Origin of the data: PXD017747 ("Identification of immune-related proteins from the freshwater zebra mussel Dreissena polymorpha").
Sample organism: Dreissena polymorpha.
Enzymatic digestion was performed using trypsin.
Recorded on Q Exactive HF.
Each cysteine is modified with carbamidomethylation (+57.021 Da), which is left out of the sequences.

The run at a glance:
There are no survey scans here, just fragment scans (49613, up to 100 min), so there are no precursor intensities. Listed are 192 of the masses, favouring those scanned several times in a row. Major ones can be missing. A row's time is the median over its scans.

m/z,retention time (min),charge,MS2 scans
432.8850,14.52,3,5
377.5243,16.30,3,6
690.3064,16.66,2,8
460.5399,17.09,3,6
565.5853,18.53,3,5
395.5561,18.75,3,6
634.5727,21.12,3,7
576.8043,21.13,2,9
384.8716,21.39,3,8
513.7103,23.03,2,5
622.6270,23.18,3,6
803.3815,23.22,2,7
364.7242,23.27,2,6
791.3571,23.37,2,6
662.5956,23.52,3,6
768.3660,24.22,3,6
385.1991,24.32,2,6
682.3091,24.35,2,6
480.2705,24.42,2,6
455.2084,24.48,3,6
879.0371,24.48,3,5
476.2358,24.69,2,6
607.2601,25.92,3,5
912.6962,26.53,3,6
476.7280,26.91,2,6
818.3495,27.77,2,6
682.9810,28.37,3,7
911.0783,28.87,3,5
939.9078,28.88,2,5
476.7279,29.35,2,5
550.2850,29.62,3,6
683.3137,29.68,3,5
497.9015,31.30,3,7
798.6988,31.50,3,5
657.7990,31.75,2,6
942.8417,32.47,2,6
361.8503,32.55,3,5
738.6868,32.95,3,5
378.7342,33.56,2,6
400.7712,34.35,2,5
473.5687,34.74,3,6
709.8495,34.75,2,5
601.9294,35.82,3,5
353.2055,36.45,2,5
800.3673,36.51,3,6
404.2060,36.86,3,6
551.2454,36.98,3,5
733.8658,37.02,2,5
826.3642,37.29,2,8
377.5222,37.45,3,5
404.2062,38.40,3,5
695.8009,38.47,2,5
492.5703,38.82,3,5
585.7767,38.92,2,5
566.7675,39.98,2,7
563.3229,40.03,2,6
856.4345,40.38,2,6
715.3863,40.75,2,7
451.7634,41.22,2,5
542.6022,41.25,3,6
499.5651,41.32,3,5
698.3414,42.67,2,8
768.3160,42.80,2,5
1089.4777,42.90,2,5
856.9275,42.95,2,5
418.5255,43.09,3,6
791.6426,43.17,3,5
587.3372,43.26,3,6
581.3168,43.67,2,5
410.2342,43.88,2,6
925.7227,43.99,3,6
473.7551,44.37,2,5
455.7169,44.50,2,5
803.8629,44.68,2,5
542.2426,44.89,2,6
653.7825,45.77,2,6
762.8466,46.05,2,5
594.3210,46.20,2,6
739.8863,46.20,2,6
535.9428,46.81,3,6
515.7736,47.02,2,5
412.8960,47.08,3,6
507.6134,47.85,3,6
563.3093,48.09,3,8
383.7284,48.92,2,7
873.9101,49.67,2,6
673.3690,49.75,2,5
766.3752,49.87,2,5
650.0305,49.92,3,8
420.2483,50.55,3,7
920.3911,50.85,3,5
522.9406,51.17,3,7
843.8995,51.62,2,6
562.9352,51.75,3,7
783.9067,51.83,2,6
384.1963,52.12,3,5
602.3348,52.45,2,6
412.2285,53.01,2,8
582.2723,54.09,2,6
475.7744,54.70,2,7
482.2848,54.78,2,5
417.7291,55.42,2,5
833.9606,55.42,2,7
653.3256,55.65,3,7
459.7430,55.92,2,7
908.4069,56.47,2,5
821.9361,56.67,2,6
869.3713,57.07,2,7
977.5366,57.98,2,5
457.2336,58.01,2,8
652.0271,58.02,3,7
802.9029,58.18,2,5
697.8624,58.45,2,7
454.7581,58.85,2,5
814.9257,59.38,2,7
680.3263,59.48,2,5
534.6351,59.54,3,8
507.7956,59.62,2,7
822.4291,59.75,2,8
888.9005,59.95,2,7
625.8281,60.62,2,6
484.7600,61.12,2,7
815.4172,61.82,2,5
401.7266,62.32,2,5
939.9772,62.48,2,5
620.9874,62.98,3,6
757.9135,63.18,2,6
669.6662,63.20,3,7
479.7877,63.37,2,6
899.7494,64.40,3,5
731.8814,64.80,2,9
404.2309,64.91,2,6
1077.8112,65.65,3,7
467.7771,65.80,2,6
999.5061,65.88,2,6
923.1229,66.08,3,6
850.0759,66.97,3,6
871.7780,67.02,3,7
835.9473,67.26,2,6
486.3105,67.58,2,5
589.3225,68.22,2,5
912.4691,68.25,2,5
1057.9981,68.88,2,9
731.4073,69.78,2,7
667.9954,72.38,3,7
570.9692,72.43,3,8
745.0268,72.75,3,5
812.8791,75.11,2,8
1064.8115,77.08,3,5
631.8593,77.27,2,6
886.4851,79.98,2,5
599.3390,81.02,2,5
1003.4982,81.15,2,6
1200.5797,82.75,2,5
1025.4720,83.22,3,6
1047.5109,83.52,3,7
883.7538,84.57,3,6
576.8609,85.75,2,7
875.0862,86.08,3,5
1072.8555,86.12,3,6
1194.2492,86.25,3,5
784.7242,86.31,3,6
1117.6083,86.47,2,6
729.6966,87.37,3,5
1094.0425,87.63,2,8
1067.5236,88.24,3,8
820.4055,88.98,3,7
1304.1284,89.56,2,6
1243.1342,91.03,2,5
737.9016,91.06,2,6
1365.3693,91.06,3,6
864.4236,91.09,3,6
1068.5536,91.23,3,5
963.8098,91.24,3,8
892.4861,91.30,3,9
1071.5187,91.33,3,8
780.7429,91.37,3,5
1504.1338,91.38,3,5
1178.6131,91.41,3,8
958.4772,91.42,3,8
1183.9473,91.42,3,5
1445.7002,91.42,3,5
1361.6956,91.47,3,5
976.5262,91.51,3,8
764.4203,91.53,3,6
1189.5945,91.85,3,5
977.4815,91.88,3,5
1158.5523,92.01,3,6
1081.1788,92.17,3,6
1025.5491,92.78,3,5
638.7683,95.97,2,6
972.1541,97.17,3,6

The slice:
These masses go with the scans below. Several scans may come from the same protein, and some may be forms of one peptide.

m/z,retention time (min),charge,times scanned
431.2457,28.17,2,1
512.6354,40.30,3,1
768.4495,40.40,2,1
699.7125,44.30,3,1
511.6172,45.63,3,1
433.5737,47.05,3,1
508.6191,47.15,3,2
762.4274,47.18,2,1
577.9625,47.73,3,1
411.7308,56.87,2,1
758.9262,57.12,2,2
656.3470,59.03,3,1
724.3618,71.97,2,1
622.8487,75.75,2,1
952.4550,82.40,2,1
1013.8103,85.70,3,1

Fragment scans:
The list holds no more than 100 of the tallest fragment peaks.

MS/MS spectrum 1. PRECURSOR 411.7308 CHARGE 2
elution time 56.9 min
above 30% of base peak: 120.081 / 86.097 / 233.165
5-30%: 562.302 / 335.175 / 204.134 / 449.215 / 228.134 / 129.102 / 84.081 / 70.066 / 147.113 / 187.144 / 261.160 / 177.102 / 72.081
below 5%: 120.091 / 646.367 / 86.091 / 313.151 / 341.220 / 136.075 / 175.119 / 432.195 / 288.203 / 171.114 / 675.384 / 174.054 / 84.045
Candidate: FIINMGK
Confidence: 0.99
Other candidates: nothing close
Source protein: Beta-lactamase-related domain-containing protein (DPMN_117232, A0A9D4QUP4)
Annotated peaks: {"84.081": "Imm-K-NH3", "86.097": "Imm-L/I", "120.081": "Imm-F", "129.102": "y1-H2O+", "147.113": "y1+", "204.134": "y2+", "228.134": "int(IN)", "233.165": "a2+", "261.160": "b2+", "335.175": "y3+", "341.220": "int(IIN)", "432.195": "y4-NH3+", "449.215": "y4+", "562.302": "y5+", "675.384": "y6+"}

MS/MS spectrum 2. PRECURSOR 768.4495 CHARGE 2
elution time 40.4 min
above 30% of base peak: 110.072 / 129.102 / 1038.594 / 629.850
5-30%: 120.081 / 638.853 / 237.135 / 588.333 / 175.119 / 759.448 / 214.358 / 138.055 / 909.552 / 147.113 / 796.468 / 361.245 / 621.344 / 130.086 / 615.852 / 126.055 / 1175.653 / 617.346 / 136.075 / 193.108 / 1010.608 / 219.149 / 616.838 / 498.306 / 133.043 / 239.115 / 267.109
Candidate: VIRNELALEHTLK
Confidence: 0.70
Other candidates: VLRNELALEHTLK (confidence 0.30)
The sequence fits with Ile and with Leu.
Source protein: C1q domain-containing protein (DPMN_141377, A0A9D4G9C8)
Annotated peaks, assuming the first: {"110.072": "Imm-H", "129.102": "y1-H2O+", "130.086": "y1-NH3+", "147.113": "y1+", "239.115": "int(HT)", "267.109": "int(EH)", "361.245": "y3+", "498.306": "y4+", "588.333": "b10++", "629.850": "b11-H2O++", "638.853": "b11++", "759.448": "parent-H2O++", "796.468": "b7+", "909.552": "b8+", "1038.594": "b9+", "1175.653": "b10+"}

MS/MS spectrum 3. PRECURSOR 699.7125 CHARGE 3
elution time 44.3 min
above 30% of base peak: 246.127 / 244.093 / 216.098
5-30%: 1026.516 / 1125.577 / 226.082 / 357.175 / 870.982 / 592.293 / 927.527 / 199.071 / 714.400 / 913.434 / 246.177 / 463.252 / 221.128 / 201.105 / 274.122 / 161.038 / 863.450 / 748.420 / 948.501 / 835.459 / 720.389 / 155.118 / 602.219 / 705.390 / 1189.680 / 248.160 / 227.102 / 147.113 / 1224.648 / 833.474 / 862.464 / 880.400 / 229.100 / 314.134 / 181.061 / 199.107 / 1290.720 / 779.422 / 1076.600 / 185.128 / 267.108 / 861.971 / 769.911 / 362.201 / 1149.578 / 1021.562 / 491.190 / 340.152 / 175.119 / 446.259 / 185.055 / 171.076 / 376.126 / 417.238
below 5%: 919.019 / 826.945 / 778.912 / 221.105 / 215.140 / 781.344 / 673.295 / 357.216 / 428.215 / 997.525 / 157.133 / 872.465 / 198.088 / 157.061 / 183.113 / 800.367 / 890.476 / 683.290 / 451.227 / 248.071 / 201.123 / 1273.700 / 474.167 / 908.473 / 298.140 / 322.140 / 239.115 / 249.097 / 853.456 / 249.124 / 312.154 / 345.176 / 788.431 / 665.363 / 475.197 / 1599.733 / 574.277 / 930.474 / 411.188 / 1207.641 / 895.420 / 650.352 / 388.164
Candidate: NELALEHTLKDIKETNTK
Confidence: 0.99
Other candidates: nothing close
Source protein: C1q domain-containing protein (DPMN_141377, A0A9D4G9C8)
Annotated peaks: {"147.113": "y1+", "157.133": "int(LA-CO)", "185.128": "int(LA)", "215.140": "int(TL)", "216.098": "a2+", "221.105": "int(HT-H2O)", "226.082": "b2-H2O+", "239.115": "int(HT)", "244.093": "b2+", "248.160": "y2+", "249.097": "int(EH-H2O)", "267.108": "int(EH)", "340.152": "b3-NH3+", "345.176": "y3-NH3+", "357.175": "b3+", "357.216": "int(LKD)", "362.201": "y3+", "411.188": "b4-NH3+", "417.238": "y7++", "428.215": "b4+", "451.227": "int(ALEH)", "463.252": "y4+", "574.277": "y5-H2O+", "592.293": "y5+", "705.390": "y12-H2O++", "714.400": "y12++", "720.389": "y6+", "769.911": "y13-H2O++", "778.912": "y13++", "826.945": "y14-NH3++", "833.474": "y7+", "835.459": "y14++", "861.971": "y15-H2O++", "862.464": "y15-NH3++", "870.982": "y15++", "919.019": "y16-NH3++", "927.527": "y16++", "948.501": "y8+", "1076.600": "y9+", "1189.680": "y10+", "1273.700": "y11-NH3+", "1290.720": "y11+"}

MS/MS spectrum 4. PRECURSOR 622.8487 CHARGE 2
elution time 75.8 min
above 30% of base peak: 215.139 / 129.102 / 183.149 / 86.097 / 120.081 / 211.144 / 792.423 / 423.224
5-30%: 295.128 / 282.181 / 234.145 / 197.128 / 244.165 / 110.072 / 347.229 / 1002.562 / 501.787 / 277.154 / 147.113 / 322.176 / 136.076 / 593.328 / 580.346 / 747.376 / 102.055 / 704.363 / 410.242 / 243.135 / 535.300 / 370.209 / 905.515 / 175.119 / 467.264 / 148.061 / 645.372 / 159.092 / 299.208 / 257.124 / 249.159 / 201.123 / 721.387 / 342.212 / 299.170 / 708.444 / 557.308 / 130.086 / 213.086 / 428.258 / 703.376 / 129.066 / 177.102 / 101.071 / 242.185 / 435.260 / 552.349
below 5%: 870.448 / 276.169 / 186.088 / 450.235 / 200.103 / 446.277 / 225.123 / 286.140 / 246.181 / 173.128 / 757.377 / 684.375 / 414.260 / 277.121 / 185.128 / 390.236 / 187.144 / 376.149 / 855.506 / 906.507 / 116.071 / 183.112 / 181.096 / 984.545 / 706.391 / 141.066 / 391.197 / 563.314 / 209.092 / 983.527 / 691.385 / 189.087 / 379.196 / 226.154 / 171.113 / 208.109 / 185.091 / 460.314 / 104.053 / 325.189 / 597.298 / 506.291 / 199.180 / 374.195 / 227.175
Candidate: not identified

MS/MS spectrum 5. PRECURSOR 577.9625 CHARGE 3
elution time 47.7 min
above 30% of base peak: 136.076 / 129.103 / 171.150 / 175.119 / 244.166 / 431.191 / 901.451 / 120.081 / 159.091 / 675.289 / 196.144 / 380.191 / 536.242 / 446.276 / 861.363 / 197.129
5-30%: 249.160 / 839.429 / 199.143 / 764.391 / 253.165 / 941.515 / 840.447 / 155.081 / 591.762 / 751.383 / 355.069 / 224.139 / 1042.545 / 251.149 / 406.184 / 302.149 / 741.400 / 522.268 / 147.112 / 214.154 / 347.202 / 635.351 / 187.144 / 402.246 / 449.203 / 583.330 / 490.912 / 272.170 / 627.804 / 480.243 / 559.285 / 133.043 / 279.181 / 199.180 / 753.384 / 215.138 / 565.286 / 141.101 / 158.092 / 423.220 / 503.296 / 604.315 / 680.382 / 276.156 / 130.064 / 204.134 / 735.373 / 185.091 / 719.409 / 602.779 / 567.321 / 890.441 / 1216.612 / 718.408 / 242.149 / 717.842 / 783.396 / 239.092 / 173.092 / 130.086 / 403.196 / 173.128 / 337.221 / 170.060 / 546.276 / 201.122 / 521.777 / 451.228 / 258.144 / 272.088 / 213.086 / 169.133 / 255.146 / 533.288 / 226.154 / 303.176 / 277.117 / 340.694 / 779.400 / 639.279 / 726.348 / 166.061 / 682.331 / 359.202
Candidate: VVVAM[Oxidation]SEVHELYSPR
Confidence: 0.99
Other candidates: nothing close
Source protein: Uncharacterized protein (DPMN_115292, A0A9D4KM63)
Annotated peaks: {"136.076": "Imm-Y", "158.092": "y1-NH3+", "171.150": "a2+", "175.119": "y1+", "199.143": "b2+", "255.146": "y2-NH3+", "272.170": "y2+", "359.202": "y3+", "380.191": "int(HEL)", "451.228": "y7++", "522.268": "y4+", "565.286": "y9++", "635.351": "y5+", "682.331": "y11++", "717.842": "y12++", "764.391": "y6+", "779.400": "b14++", "901.451": "y7+", "1216.612": "y10+"}

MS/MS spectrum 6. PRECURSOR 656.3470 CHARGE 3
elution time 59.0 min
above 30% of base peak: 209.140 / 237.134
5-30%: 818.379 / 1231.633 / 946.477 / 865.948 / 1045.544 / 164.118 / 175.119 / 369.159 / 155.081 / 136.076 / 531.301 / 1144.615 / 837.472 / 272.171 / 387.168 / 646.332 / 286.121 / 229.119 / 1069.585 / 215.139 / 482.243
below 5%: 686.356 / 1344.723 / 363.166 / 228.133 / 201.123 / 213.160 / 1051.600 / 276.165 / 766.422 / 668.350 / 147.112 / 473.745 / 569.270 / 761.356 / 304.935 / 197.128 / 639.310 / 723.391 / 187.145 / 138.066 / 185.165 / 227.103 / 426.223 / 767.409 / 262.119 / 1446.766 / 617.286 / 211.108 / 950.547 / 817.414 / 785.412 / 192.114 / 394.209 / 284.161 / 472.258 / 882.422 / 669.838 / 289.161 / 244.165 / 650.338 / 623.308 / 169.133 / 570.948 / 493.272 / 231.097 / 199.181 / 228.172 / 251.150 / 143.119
Candidate: HVPGMTLSVVKGDDVWAR
Confidence: 0.99
Other candidates: nothing close
Source protein: Beta-lactamase-related domain-containing protein (DPMN_117232, A0A9D4QUP4)
Annotated peaks: {"155.081": "int(PG)", "169.133": "int(VP-CO)", "175.119": "y1+", "187.145": "int(TL-CO)", "197.128": "int(VP)", "201.123": "int(LS)", "209.140": "a2+", "215.139": "int(TL)", "228.172": "int(VK)", "237.134": "b2+", "286.121": "int(PGM)", "387.168": "int(PGMT)", "473.745": "y8++", "531.301": "y4+", "623.308": "b6+", "646.332": "y5+", "650.338": "parent-H2O+++", "723.391": "y13++", "761.356": "y6+", "817.414": "y15++", "818.379": "y7+", "865.948": "y16++", "946.477": "y8+", "1045.544": "y9+", "1144.615": "y10+", "1231.633": "y11+", "1344.723": "y12+"}

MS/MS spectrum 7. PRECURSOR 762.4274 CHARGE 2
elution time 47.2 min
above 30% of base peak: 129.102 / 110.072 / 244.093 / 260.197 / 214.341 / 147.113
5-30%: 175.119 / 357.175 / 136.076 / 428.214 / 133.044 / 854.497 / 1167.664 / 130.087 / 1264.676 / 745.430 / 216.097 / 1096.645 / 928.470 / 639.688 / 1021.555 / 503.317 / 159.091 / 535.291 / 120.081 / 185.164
Compared with scan 3, the neutral mass is about 573.28 Da lighter. Shared peaks include that scan's b2+, b3+, b4+ and y1+. Shifted by that mass: scan 3's y7+ to 260.197 (y2+ here), y9+ to 503.317 (y4+ here).
Candidate: NELALEHTLKDIK
Confidence: 0.99
Other candidates: nothing close
Source protein: C1q domain-containing protein (DPMN_141377, A0A9D4G9C8)
Annotated peaks: {"110.072": "Imm-H", "129.102": "y1-H2O+", "130.087": "y1-NH3+", "147.113": "y1+", "216.097": "a2+", "244.093": "b2+", "260.197": "y2+", "357.175": "b3+", "428.214": "b4+", "503.317": "y4+", "854.497": "y7+", "1096.645": "y9+", "1167.664": "y10+", "1264.676": "b11+"}

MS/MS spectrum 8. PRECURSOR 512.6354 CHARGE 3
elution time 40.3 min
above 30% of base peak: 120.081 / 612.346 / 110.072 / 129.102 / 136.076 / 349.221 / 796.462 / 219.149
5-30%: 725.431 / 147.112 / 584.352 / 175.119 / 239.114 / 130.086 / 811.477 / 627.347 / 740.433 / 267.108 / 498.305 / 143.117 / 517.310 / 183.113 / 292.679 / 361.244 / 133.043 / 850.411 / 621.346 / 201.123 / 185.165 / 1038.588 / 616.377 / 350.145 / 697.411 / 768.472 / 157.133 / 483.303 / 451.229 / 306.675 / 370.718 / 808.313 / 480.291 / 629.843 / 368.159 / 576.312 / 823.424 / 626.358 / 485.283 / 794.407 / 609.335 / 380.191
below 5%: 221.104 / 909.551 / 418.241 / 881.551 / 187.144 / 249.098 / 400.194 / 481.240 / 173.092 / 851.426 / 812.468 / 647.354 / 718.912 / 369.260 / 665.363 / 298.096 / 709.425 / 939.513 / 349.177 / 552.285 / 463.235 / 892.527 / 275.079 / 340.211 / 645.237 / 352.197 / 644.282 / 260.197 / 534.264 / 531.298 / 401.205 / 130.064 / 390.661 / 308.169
Candidate: VIRNELALEHTLK
Confidence: 0.70
Other candidates: VLRNELALEHTLK (confidence 0.30)
The sequence fits with Ile and with Leu.
Source protein: C1q domain-containing protein (DPMN_141377, A0A9D4G9C8)
Annotated peaks, assuming the first: {"110.072": "Imm-H", "129.102": "y1-H2O+", "130.086": "y1-NH3+", "147.112": "y1+", "185.165": "a2+", "260.197": "y2+", "306.675": "b5++", "350.145": "int(EHT-H2O)", "352.197": "int(HTL)", "361.244": "y3+", "368.159": "int(EHT)", "369.260": "b3+", "370.718": "y6++", "380.191": "int(LEH)", "400.194": "int(RNE)", "451.229": "int(ALEH)", "480.291": "y4-H2O+", "481.240": "int(LEHT)", "483.303": "b4+", "498.305": "y4+", "584.352": "a5+", "609.335": "y5-H2O+", "612.346": "b5+", "627.347": "y5+", "629.843": "b11-H2O++", "718.912": "y12++", "725.431": "b6+", "740.433": "y6+", "768.472": "a7+", "796.462": "b7+", "881.551": "a8+", "892.527": "b8-NH3+", "909.551": "b8+", "1038.588": "b9+"}

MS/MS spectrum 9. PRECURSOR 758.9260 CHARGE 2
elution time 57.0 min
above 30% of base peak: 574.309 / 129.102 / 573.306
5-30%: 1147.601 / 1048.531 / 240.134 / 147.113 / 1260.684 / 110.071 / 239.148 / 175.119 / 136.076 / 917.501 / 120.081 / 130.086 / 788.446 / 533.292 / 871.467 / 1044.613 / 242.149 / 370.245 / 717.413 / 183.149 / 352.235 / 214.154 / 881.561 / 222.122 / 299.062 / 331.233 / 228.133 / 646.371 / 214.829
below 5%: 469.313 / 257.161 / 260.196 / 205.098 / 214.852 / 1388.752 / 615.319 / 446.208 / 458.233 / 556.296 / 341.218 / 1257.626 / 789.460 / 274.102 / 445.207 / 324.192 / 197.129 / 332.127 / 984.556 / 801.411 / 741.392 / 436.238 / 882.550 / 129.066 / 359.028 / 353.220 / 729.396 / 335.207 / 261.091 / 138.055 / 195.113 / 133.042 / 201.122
Candidate: KQIVMEAALSDAIK
Confidence: 0.99
Other candidates: nothing close
Source protein: C1q domain-containing protein (DPMN_141377, A0A9D4G9C8)
Annotated peaks: {"129.102": "y1-H2O+", "130.086": "y1-NH3+", "147.113": "y1+", "201.122": "int(LS)", "214.154": "int(QI-CO)", "239.148": "b2-H2O+", "240.134": "b2-NH3+", "242.149": "int(QI)", "257.161": "b2+", "260.196": "y2+", "261.091": "int(ME)", "274.102": "int(SDA)", "331.233": "y3+", "332.127": "int(MEA)", "341.218": "int(QIV)", "352.235": "b3-H2O+", "353.220": "b3-NH3+", "370.245": "b3+", "436.238": "b8++", "469.313": "b4+", "533.292": "y5+", "574.309": "y11++", "646.371": "y6+", "717.413": "y7+", "729.396": "b6+", "788.446": "y8+", "871.467": "b8+", "917.501": "y9+", "984.556": "b9+", "1048.531": "y10+", "1147.601": "y11+", "1260.684": "y12+", "1388.752": "y13+"}

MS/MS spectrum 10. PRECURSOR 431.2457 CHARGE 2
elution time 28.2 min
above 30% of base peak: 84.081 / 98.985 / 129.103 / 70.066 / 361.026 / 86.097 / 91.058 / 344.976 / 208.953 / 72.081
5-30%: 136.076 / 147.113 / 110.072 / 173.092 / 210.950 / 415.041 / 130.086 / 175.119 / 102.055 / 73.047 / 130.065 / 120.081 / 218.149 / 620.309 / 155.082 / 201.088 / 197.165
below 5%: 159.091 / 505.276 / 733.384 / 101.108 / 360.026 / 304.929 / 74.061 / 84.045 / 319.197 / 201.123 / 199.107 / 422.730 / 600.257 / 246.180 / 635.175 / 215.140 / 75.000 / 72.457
Candidate: KLDWTAK
Confidence: 0.90
Other candidates: nothing close
Source protein: Beta-lactamase-related domain-containing protein (DPMN_117232, A0A9D4QUP4)
Annotated peaks: {"74.061": "Imm-T", "84.081": "Imm-K-NH3", "86.097": "Imm-L/I", "101.108": "a1+", "129.103": "y1-H2O+", "130.086": "y1-NH3+", "147.113": "y1+", "159.091": "Imm-W", "201.123": "y2-NH3+", "218.149": "y2+", "319.197": "y3+", "422.730": "parent-NH3++", "505.276": "y4+", "620.309": "y5+", "733.384": "y6+"}

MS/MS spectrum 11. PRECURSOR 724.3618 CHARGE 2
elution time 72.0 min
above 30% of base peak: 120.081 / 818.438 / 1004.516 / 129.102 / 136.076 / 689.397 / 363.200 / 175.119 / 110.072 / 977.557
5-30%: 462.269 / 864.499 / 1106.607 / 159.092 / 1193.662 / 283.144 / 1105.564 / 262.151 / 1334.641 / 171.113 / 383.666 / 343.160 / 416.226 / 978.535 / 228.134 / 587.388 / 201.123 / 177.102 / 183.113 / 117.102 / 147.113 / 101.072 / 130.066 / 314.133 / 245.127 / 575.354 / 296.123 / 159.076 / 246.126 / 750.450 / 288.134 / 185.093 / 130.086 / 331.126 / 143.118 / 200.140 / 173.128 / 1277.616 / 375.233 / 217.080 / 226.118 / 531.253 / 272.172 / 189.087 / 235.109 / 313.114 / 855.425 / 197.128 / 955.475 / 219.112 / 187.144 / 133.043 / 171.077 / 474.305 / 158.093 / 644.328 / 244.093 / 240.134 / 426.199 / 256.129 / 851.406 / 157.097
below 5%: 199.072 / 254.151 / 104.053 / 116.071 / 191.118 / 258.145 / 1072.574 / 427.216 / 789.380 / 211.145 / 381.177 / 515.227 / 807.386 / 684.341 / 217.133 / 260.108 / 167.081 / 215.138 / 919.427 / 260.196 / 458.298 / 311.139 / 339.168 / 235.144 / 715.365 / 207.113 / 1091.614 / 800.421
Candidate: LGGDTWENLVTSR
Confidence: 0.99
Other candidates: nothing close
Source protein: Beta-lactamase-related domain-containing protein (DPMN_117232, A0A9D4QUP4)
Annotated peaks: {"143.118": "a2+", "158.093": "y1-NH3+", "159.092": "Imm-W", "171.113": "b2+", "175.119": "y1+", "200.140": "a3+", "228.134": "b3+", "245.127": "y2-NH3+", "262.151": "y2+", "331.126": "int(GGDT)", "343.160": "b4+", "363.200": "y3+", "426.199": "b5-H2O+", "462.269": "y4+", "575.354": "y5+", "689.397": "y6+", "715.365": "parent-H2O++", "800.421": "y7-H2O+", "818.438": "y7+", "1004.516": "y8+", "1105.564": "y9+", "1277.616": "y11+", "1334.641": "y12+"}

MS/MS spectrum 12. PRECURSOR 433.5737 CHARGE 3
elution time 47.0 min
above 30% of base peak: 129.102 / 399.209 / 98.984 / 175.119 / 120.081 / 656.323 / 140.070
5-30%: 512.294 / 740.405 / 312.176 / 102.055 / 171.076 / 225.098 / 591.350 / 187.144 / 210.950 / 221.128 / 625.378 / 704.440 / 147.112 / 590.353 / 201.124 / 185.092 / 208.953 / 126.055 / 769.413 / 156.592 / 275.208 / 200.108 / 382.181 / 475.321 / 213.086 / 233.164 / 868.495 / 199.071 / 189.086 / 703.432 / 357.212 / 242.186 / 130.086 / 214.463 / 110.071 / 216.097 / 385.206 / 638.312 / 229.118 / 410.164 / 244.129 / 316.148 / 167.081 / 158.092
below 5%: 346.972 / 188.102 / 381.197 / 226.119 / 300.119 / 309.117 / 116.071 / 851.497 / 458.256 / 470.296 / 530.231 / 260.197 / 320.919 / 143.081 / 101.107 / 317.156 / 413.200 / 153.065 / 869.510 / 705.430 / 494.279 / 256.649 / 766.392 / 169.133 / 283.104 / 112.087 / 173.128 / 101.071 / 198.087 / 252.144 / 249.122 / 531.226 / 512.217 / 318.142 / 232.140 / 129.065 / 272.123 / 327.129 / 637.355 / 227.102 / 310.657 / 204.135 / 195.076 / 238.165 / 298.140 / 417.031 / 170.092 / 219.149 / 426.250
Candidate: ESTLKDLLSHR
Confidence: 0.99
Other candidates: nothing close
Source protein: Beta-lactamase-related domain-containing protein (DPMN_117232, A0A9D4QUP4)
Annotated peaks: {"101.107": "Imm-K", "102.055": "a1+", "110.071": "Imm-H", "112.087": "Imm-R-NH3", "156.592": "y2++", "158.092": "y1-NH3+", "175.119": "y1+", "189.086": "a2+", "199.071": "b2-H2O+", "200.108": "y3++", "256.649": "y4++", "300.119": "b3-H2O+", "312.176": "y2+", "357.212": "int(LKD)", "381.197": "y3-H2O+", "382.181": "y3-NH3+", "385.206": "b7-H2O++", "399.209": "y3+", "413.200": "b4-H2O+", "470.296": "int(LKDL)", "494.279": "b9++", "512.294": "y4+", "625.378": "y5+", "656.323": "b6-H2O+", "740.405": "y6+", "769.413": "b7-H2O+", "868.495": "y7+"}

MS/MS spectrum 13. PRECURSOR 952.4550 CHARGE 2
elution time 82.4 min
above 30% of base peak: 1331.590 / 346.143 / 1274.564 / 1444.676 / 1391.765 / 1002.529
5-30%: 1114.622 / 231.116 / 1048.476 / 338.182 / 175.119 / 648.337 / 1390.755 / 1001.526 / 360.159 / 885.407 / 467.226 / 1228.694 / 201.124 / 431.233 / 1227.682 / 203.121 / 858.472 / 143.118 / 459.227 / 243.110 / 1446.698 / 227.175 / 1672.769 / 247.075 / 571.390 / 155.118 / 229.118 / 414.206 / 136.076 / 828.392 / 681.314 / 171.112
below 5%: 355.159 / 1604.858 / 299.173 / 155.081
Candidate: VMDILGPEYGFVDEYR picked at isotope +1
Confidence: 0.99
Other candidates: nothing close
Source protein: Beta-lactamase-related domain-containing protein (DPMN_117232, A0A9D4QUP4)
Annotated peaks: {"136.076": "Imm-Y", "143.118": "int(LG-CO)", "155.081": "int(GP)", "171.112": "int(LG)", "175.119": "y1+", "201.124": "int(DI-CO)", "203.121": "a2+", "227.175": "int(IL)", "229.118": "int(DI)", "231.116": "b2+", "247.075": "int(MD)", "338.182": "y2+", "346.143": "b3+", "360.159": "int(MDI)", "431.233": "a4+", "459.227": "b4+", "467.226": "y3+", "681.314": "y5+", "828.392": "y6+", "885.407": "y7+", "1048.476": "y8+", "1274.564": "y10+", "1331.590": "y11+", "1444.676": "y12+", "1672.769": "y14+"}

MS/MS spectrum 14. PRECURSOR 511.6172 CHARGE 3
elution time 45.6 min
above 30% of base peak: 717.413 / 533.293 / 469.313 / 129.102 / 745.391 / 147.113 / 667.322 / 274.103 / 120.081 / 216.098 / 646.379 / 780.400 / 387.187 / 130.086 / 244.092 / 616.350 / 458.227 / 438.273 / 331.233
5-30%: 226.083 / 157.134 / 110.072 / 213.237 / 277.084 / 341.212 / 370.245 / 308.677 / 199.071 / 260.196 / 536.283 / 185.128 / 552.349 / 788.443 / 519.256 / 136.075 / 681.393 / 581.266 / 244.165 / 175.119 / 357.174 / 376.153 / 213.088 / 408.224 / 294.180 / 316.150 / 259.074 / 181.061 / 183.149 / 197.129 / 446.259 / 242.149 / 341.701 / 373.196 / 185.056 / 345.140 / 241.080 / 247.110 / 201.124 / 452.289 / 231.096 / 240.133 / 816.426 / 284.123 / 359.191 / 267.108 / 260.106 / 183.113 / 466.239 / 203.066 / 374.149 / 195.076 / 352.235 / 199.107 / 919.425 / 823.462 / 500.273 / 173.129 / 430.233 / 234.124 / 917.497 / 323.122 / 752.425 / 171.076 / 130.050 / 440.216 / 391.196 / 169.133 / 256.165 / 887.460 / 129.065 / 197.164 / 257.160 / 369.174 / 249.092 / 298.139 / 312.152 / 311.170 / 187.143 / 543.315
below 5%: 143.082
Compared with scan 9, the neutral mass is about 15.99 Da heavier. The peaks in common include that scan's y1+, y2+, y3+, y5+, y6+, y7+, y8+ and y9+. Moved by the same mass: scan 9's b6+ to 745.391, b8+ to 887.460.
Candidate: KQIVM[Oxidation]EAALSDAIK
Confidence: 0.99
Other candidates: nothing close
Source protein: C1q domain-containing protein (DPMN_141377, A0A9D4G9C8)
Annotated peaks: {"120.081": "b2-H2O++", "129.102": "y1-H2O+", "130.086": "y1-NH3+", "147.113": "y1+", "240.133": "b2-NH3+", "256.165": "int(AAL)", "257.160": "b2+", "260.196": "y2+", "274.103": "int(SDA)", "298.139": "int(LSD-H2O)", "308.677": "b5++", "316.150": "int(LSD)", "331.233": "y3+", "352.235": "b3-H2O+", "370.245": "b3+", "373.196": "b6++", "376.153": "int(VM[Oxidation]E)", "387.187": "int(ALSD)", "446.259": "y4+", "452.289": "b4-NH3+", "469.313": "b4+", "533.293": "y5+", "552.349": "b5-CH4SO+", "616.350": "b5+", "646.379": "y6+", "681.393": "b6-CH4SO+", "717.413": "y7+", "745.391": "b6+", "752.425": "b7-CH4SO+", "788.443": "y8+", "816.426": "b7+", "823.462": "b8-CH4SO+", "887.460": "b8+", "917.497": "y9+"}

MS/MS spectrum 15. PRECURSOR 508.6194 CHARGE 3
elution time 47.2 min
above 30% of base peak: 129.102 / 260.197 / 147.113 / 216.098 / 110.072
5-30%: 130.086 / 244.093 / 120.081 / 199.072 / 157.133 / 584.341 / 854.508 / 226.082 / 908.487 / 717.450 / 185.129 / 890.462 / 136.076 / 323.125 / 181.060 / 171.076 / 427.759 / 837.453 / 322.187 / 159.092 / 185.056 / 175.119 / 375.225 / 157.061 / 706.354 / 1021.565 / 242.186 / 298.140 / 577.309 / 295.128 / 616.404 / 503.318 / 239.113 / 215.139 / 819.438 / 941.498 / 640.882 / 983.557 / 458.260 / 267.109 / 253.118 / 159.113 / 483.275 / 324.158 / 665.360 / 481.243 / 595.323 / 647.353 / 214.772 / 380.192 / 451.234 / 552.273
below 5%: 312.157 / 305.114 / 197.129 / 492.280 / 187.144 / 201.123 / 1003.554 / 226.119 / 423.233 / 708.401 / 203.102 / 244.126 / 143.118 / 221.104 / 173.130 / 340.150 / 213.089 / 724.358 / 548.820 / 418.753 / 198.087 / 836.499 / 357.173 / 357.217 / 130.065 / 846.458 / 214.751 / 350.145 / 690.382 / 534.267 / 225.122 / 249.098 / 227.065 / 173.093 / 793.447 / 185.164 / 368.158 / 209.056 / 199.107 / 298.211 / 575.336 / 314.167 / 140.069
The same neutral mass as scan 7, in a different charge state and at about the same time. Recurring here: scan 7's b2+, b3+, y1+, y2+, y4+ and y7+.
Candidate: NELALEHTLKDIK
Confidence: 0.99
Other candidates: nothing close
Source protein: C1q domain-containing protein (DPMN_141377, A0A9D4G9C8)
Annotated peaks: {"110.072": "Imm-H", "129.102": "y1-H2O+", "130.086": "y1-NH3+", "147.113": "y1+", "157.133": "int(LA-CO)", "185.129": "int(LA)", "187.144": "int(TL-CO)", "197.129": "int(TL-H2O)", "215.139": "int(TL)", "216.098": "a2+", "221.104": "int(HT-H2O)", "226.082": "b2-H2O+", "227.065": "b2-NH3+", "239.113": "int(HT)", "242.186": "y2-H2O+", "244.093": "b2+", "249.098": "int(EH-H2O)", "260.197": "y2+", "267.109": "int(EH)", "298.211": "int(LAL)", "340.150": "b3-NH3+", "350.145": "int(EHT-H2O)", "357.173": "b3+", "357.217": "y3-H2O+", "368.158": "int(EHT)", "375.225": "y3+", "380.192": "int(LEH)", "418.753": "y7-H2O++", "427.759": "y7++", "458.260": "int(TLKD)", "481.243": "int(LEHT)", "483.275": "y8-H2O++", "492.280": "y8++", "503.318": "y4+", "548.820": "y9++", "575.336": "y10-H2O++", "584.341": "y10++", "616.404": "y5+", "640.882": "y11++", "717.450": "y6+", "836.499": "y7-H2O+", "854.508": "y7+", "983.557": "y8+"}

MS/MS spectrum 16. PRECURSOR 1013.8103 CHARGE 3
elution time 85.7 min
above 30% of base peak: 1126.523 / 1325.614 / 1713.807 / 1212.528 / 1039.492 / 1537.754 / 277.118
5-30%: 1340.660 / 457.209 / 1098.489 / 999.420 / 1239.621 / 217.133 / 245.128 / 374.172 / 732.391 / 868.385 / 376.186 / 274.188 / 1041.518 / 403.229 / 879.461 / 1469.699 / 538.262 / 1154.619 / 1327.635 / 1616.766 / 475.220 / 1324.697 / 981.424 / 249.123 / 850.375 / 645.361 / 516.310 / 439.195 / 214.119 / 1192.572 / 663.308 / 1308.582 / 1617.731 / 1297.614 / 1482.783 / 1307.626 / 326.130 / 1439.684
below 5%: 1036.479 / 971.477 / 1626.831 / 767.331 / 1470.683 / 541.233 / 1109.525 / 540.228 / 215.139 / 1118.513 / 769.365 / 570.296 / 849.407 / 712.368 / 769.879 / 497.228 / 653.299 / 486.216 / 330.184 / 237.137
Candidate: TAEHVDNTMVNLPFETLSCFSEIEVR picked at isotope +1
Confidence: 0.90
Other candidates: nothing close
Source protein: Uncharacterized protein (DPMN_115292, A0A9D4KM63)
Annotated peaks: {"214.119": "int(VN)", "215.139": "int(TL)", "217.133": "int(PF-CO)", "237.137": "int(HV)", "245.128": "int(PF)", "249.123": "int(FE-CO)", "274.188": "y2+", "277.118": "int(FE)", "374.172": "int(PFE)", "403.229": "y3+", "439.195": "b4+", "475.220": "int(PFET)", "516.310": "y4+", "538.262": "b5+", "541.233": "b10-NH3++", "645.361": "y5+", "653.299": "b6+", "663.308": "b12++", "732.391": "y6+", "767.331": "b7+", "850.375": "b8-H2O+", "868.385": "b8+", "879.461": "y7+", "981.424": "b9-H2O+", "999.420": "b9+", "1039.492": "y8+", "1098.489": "b10+", "1126.523": "y9+", "1212.528": "b11+", "1239.621": "y10+", "1307.626": "b12-H2O+", "1308.582": "b12-NH3+", "1325.614": "b12+", "1340.660": "y11+", "1469.699": "y12+", "1616.766": "y13+", "1713.807": "y14+"}

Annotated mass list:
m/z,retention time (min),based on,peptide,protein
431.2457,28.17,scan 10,KLDWTAK,Beta-lactamase-related domain-containing protein (A0A9D4QUP4)
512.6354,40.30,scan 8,VIRNELALEHTLK (I or L uncertain),C1q domain-containing protein (A0A9D4G9C8)
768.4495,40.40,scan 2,VIRNELALEHTLK (I or L uncertain),C1q domain-containing protein (A0A9D4G9C8)
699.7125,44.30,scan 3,NELALEHTLKDIKETNTK,C1q domain-containing protein (A0A9D4G9C8)
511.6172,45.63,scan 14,KQIVM[Oxidation]EAALSDAIK,C1q domain-containing protein (A0A9D4G9C8)
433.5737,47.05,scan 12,ESTLKDLLSHR,Beta-lactamase-related domain-containing protein (A0A9D4QUP4)
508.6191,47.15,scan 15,NELALEHTLKDIK,C1q domain-containing protein (A0A9D4G9C8)
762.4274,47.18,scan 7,NELALEHTLKDIK,C1q domain-containing protein (A0A9D4G9C8)
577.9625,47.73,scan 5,VVVAM[Oxidation]SEVHELYSPR,Uncharacterized protein (A0A9D4KM63)
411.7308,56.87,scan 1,FIINMGK,Beta-lactamase-related domain-containing protein (A0A9D4QUP4)
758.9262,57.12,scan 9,KQIVMEAALSDAIK,C1q domain-containing protein (A0A9D4G9C8)
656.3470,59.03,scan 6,HVPGMTLSVVKGDDVWAR,Beta-lactamase-related domain-containing protein (A0A9D4QUP4)
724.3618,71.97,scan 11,LGGDTWENLVTSR,Beta-lactamase-related domain-containing protein (A0A9D4QUP4)
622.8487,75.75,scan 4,unknown,-
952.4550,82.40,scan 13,VMDILGPEYGFVDEYR picked at isotope +1,Beta-lactamase-related domain-containing protein (A0A9D4QUP4)
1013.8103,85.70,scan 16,TAEHVDNTMVNLPFETLSCFSEIEVR picked at isotope +1,Uncharacterized protein (A0A9D4KM63)

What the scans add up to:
- Scans 1, 6, 10, 11, 12 and 13: 6 peptides of Beta-lactamase-related domain-containing protein (DPMN_117232, A0A9D4QUP4). These scans cover residues 44-61, 102-124, 127-137, 194-206 and 273-279 of its 551 residues.
- Scans 2, 3, 7, 8, 9, 14 and 15: 4 peptides of C1q domain-containing protein (DPMN_141377, A0A9D4G9C8). These scans cover residues 37-57 and 82-95 of its 287 residues.
- Scans 5 and 16: 2 peptides of Uncharacterized protein (DPMN_115292, A0A9D4KM63). These scans cover residues 18-43 and 271-285 of its 319 residues.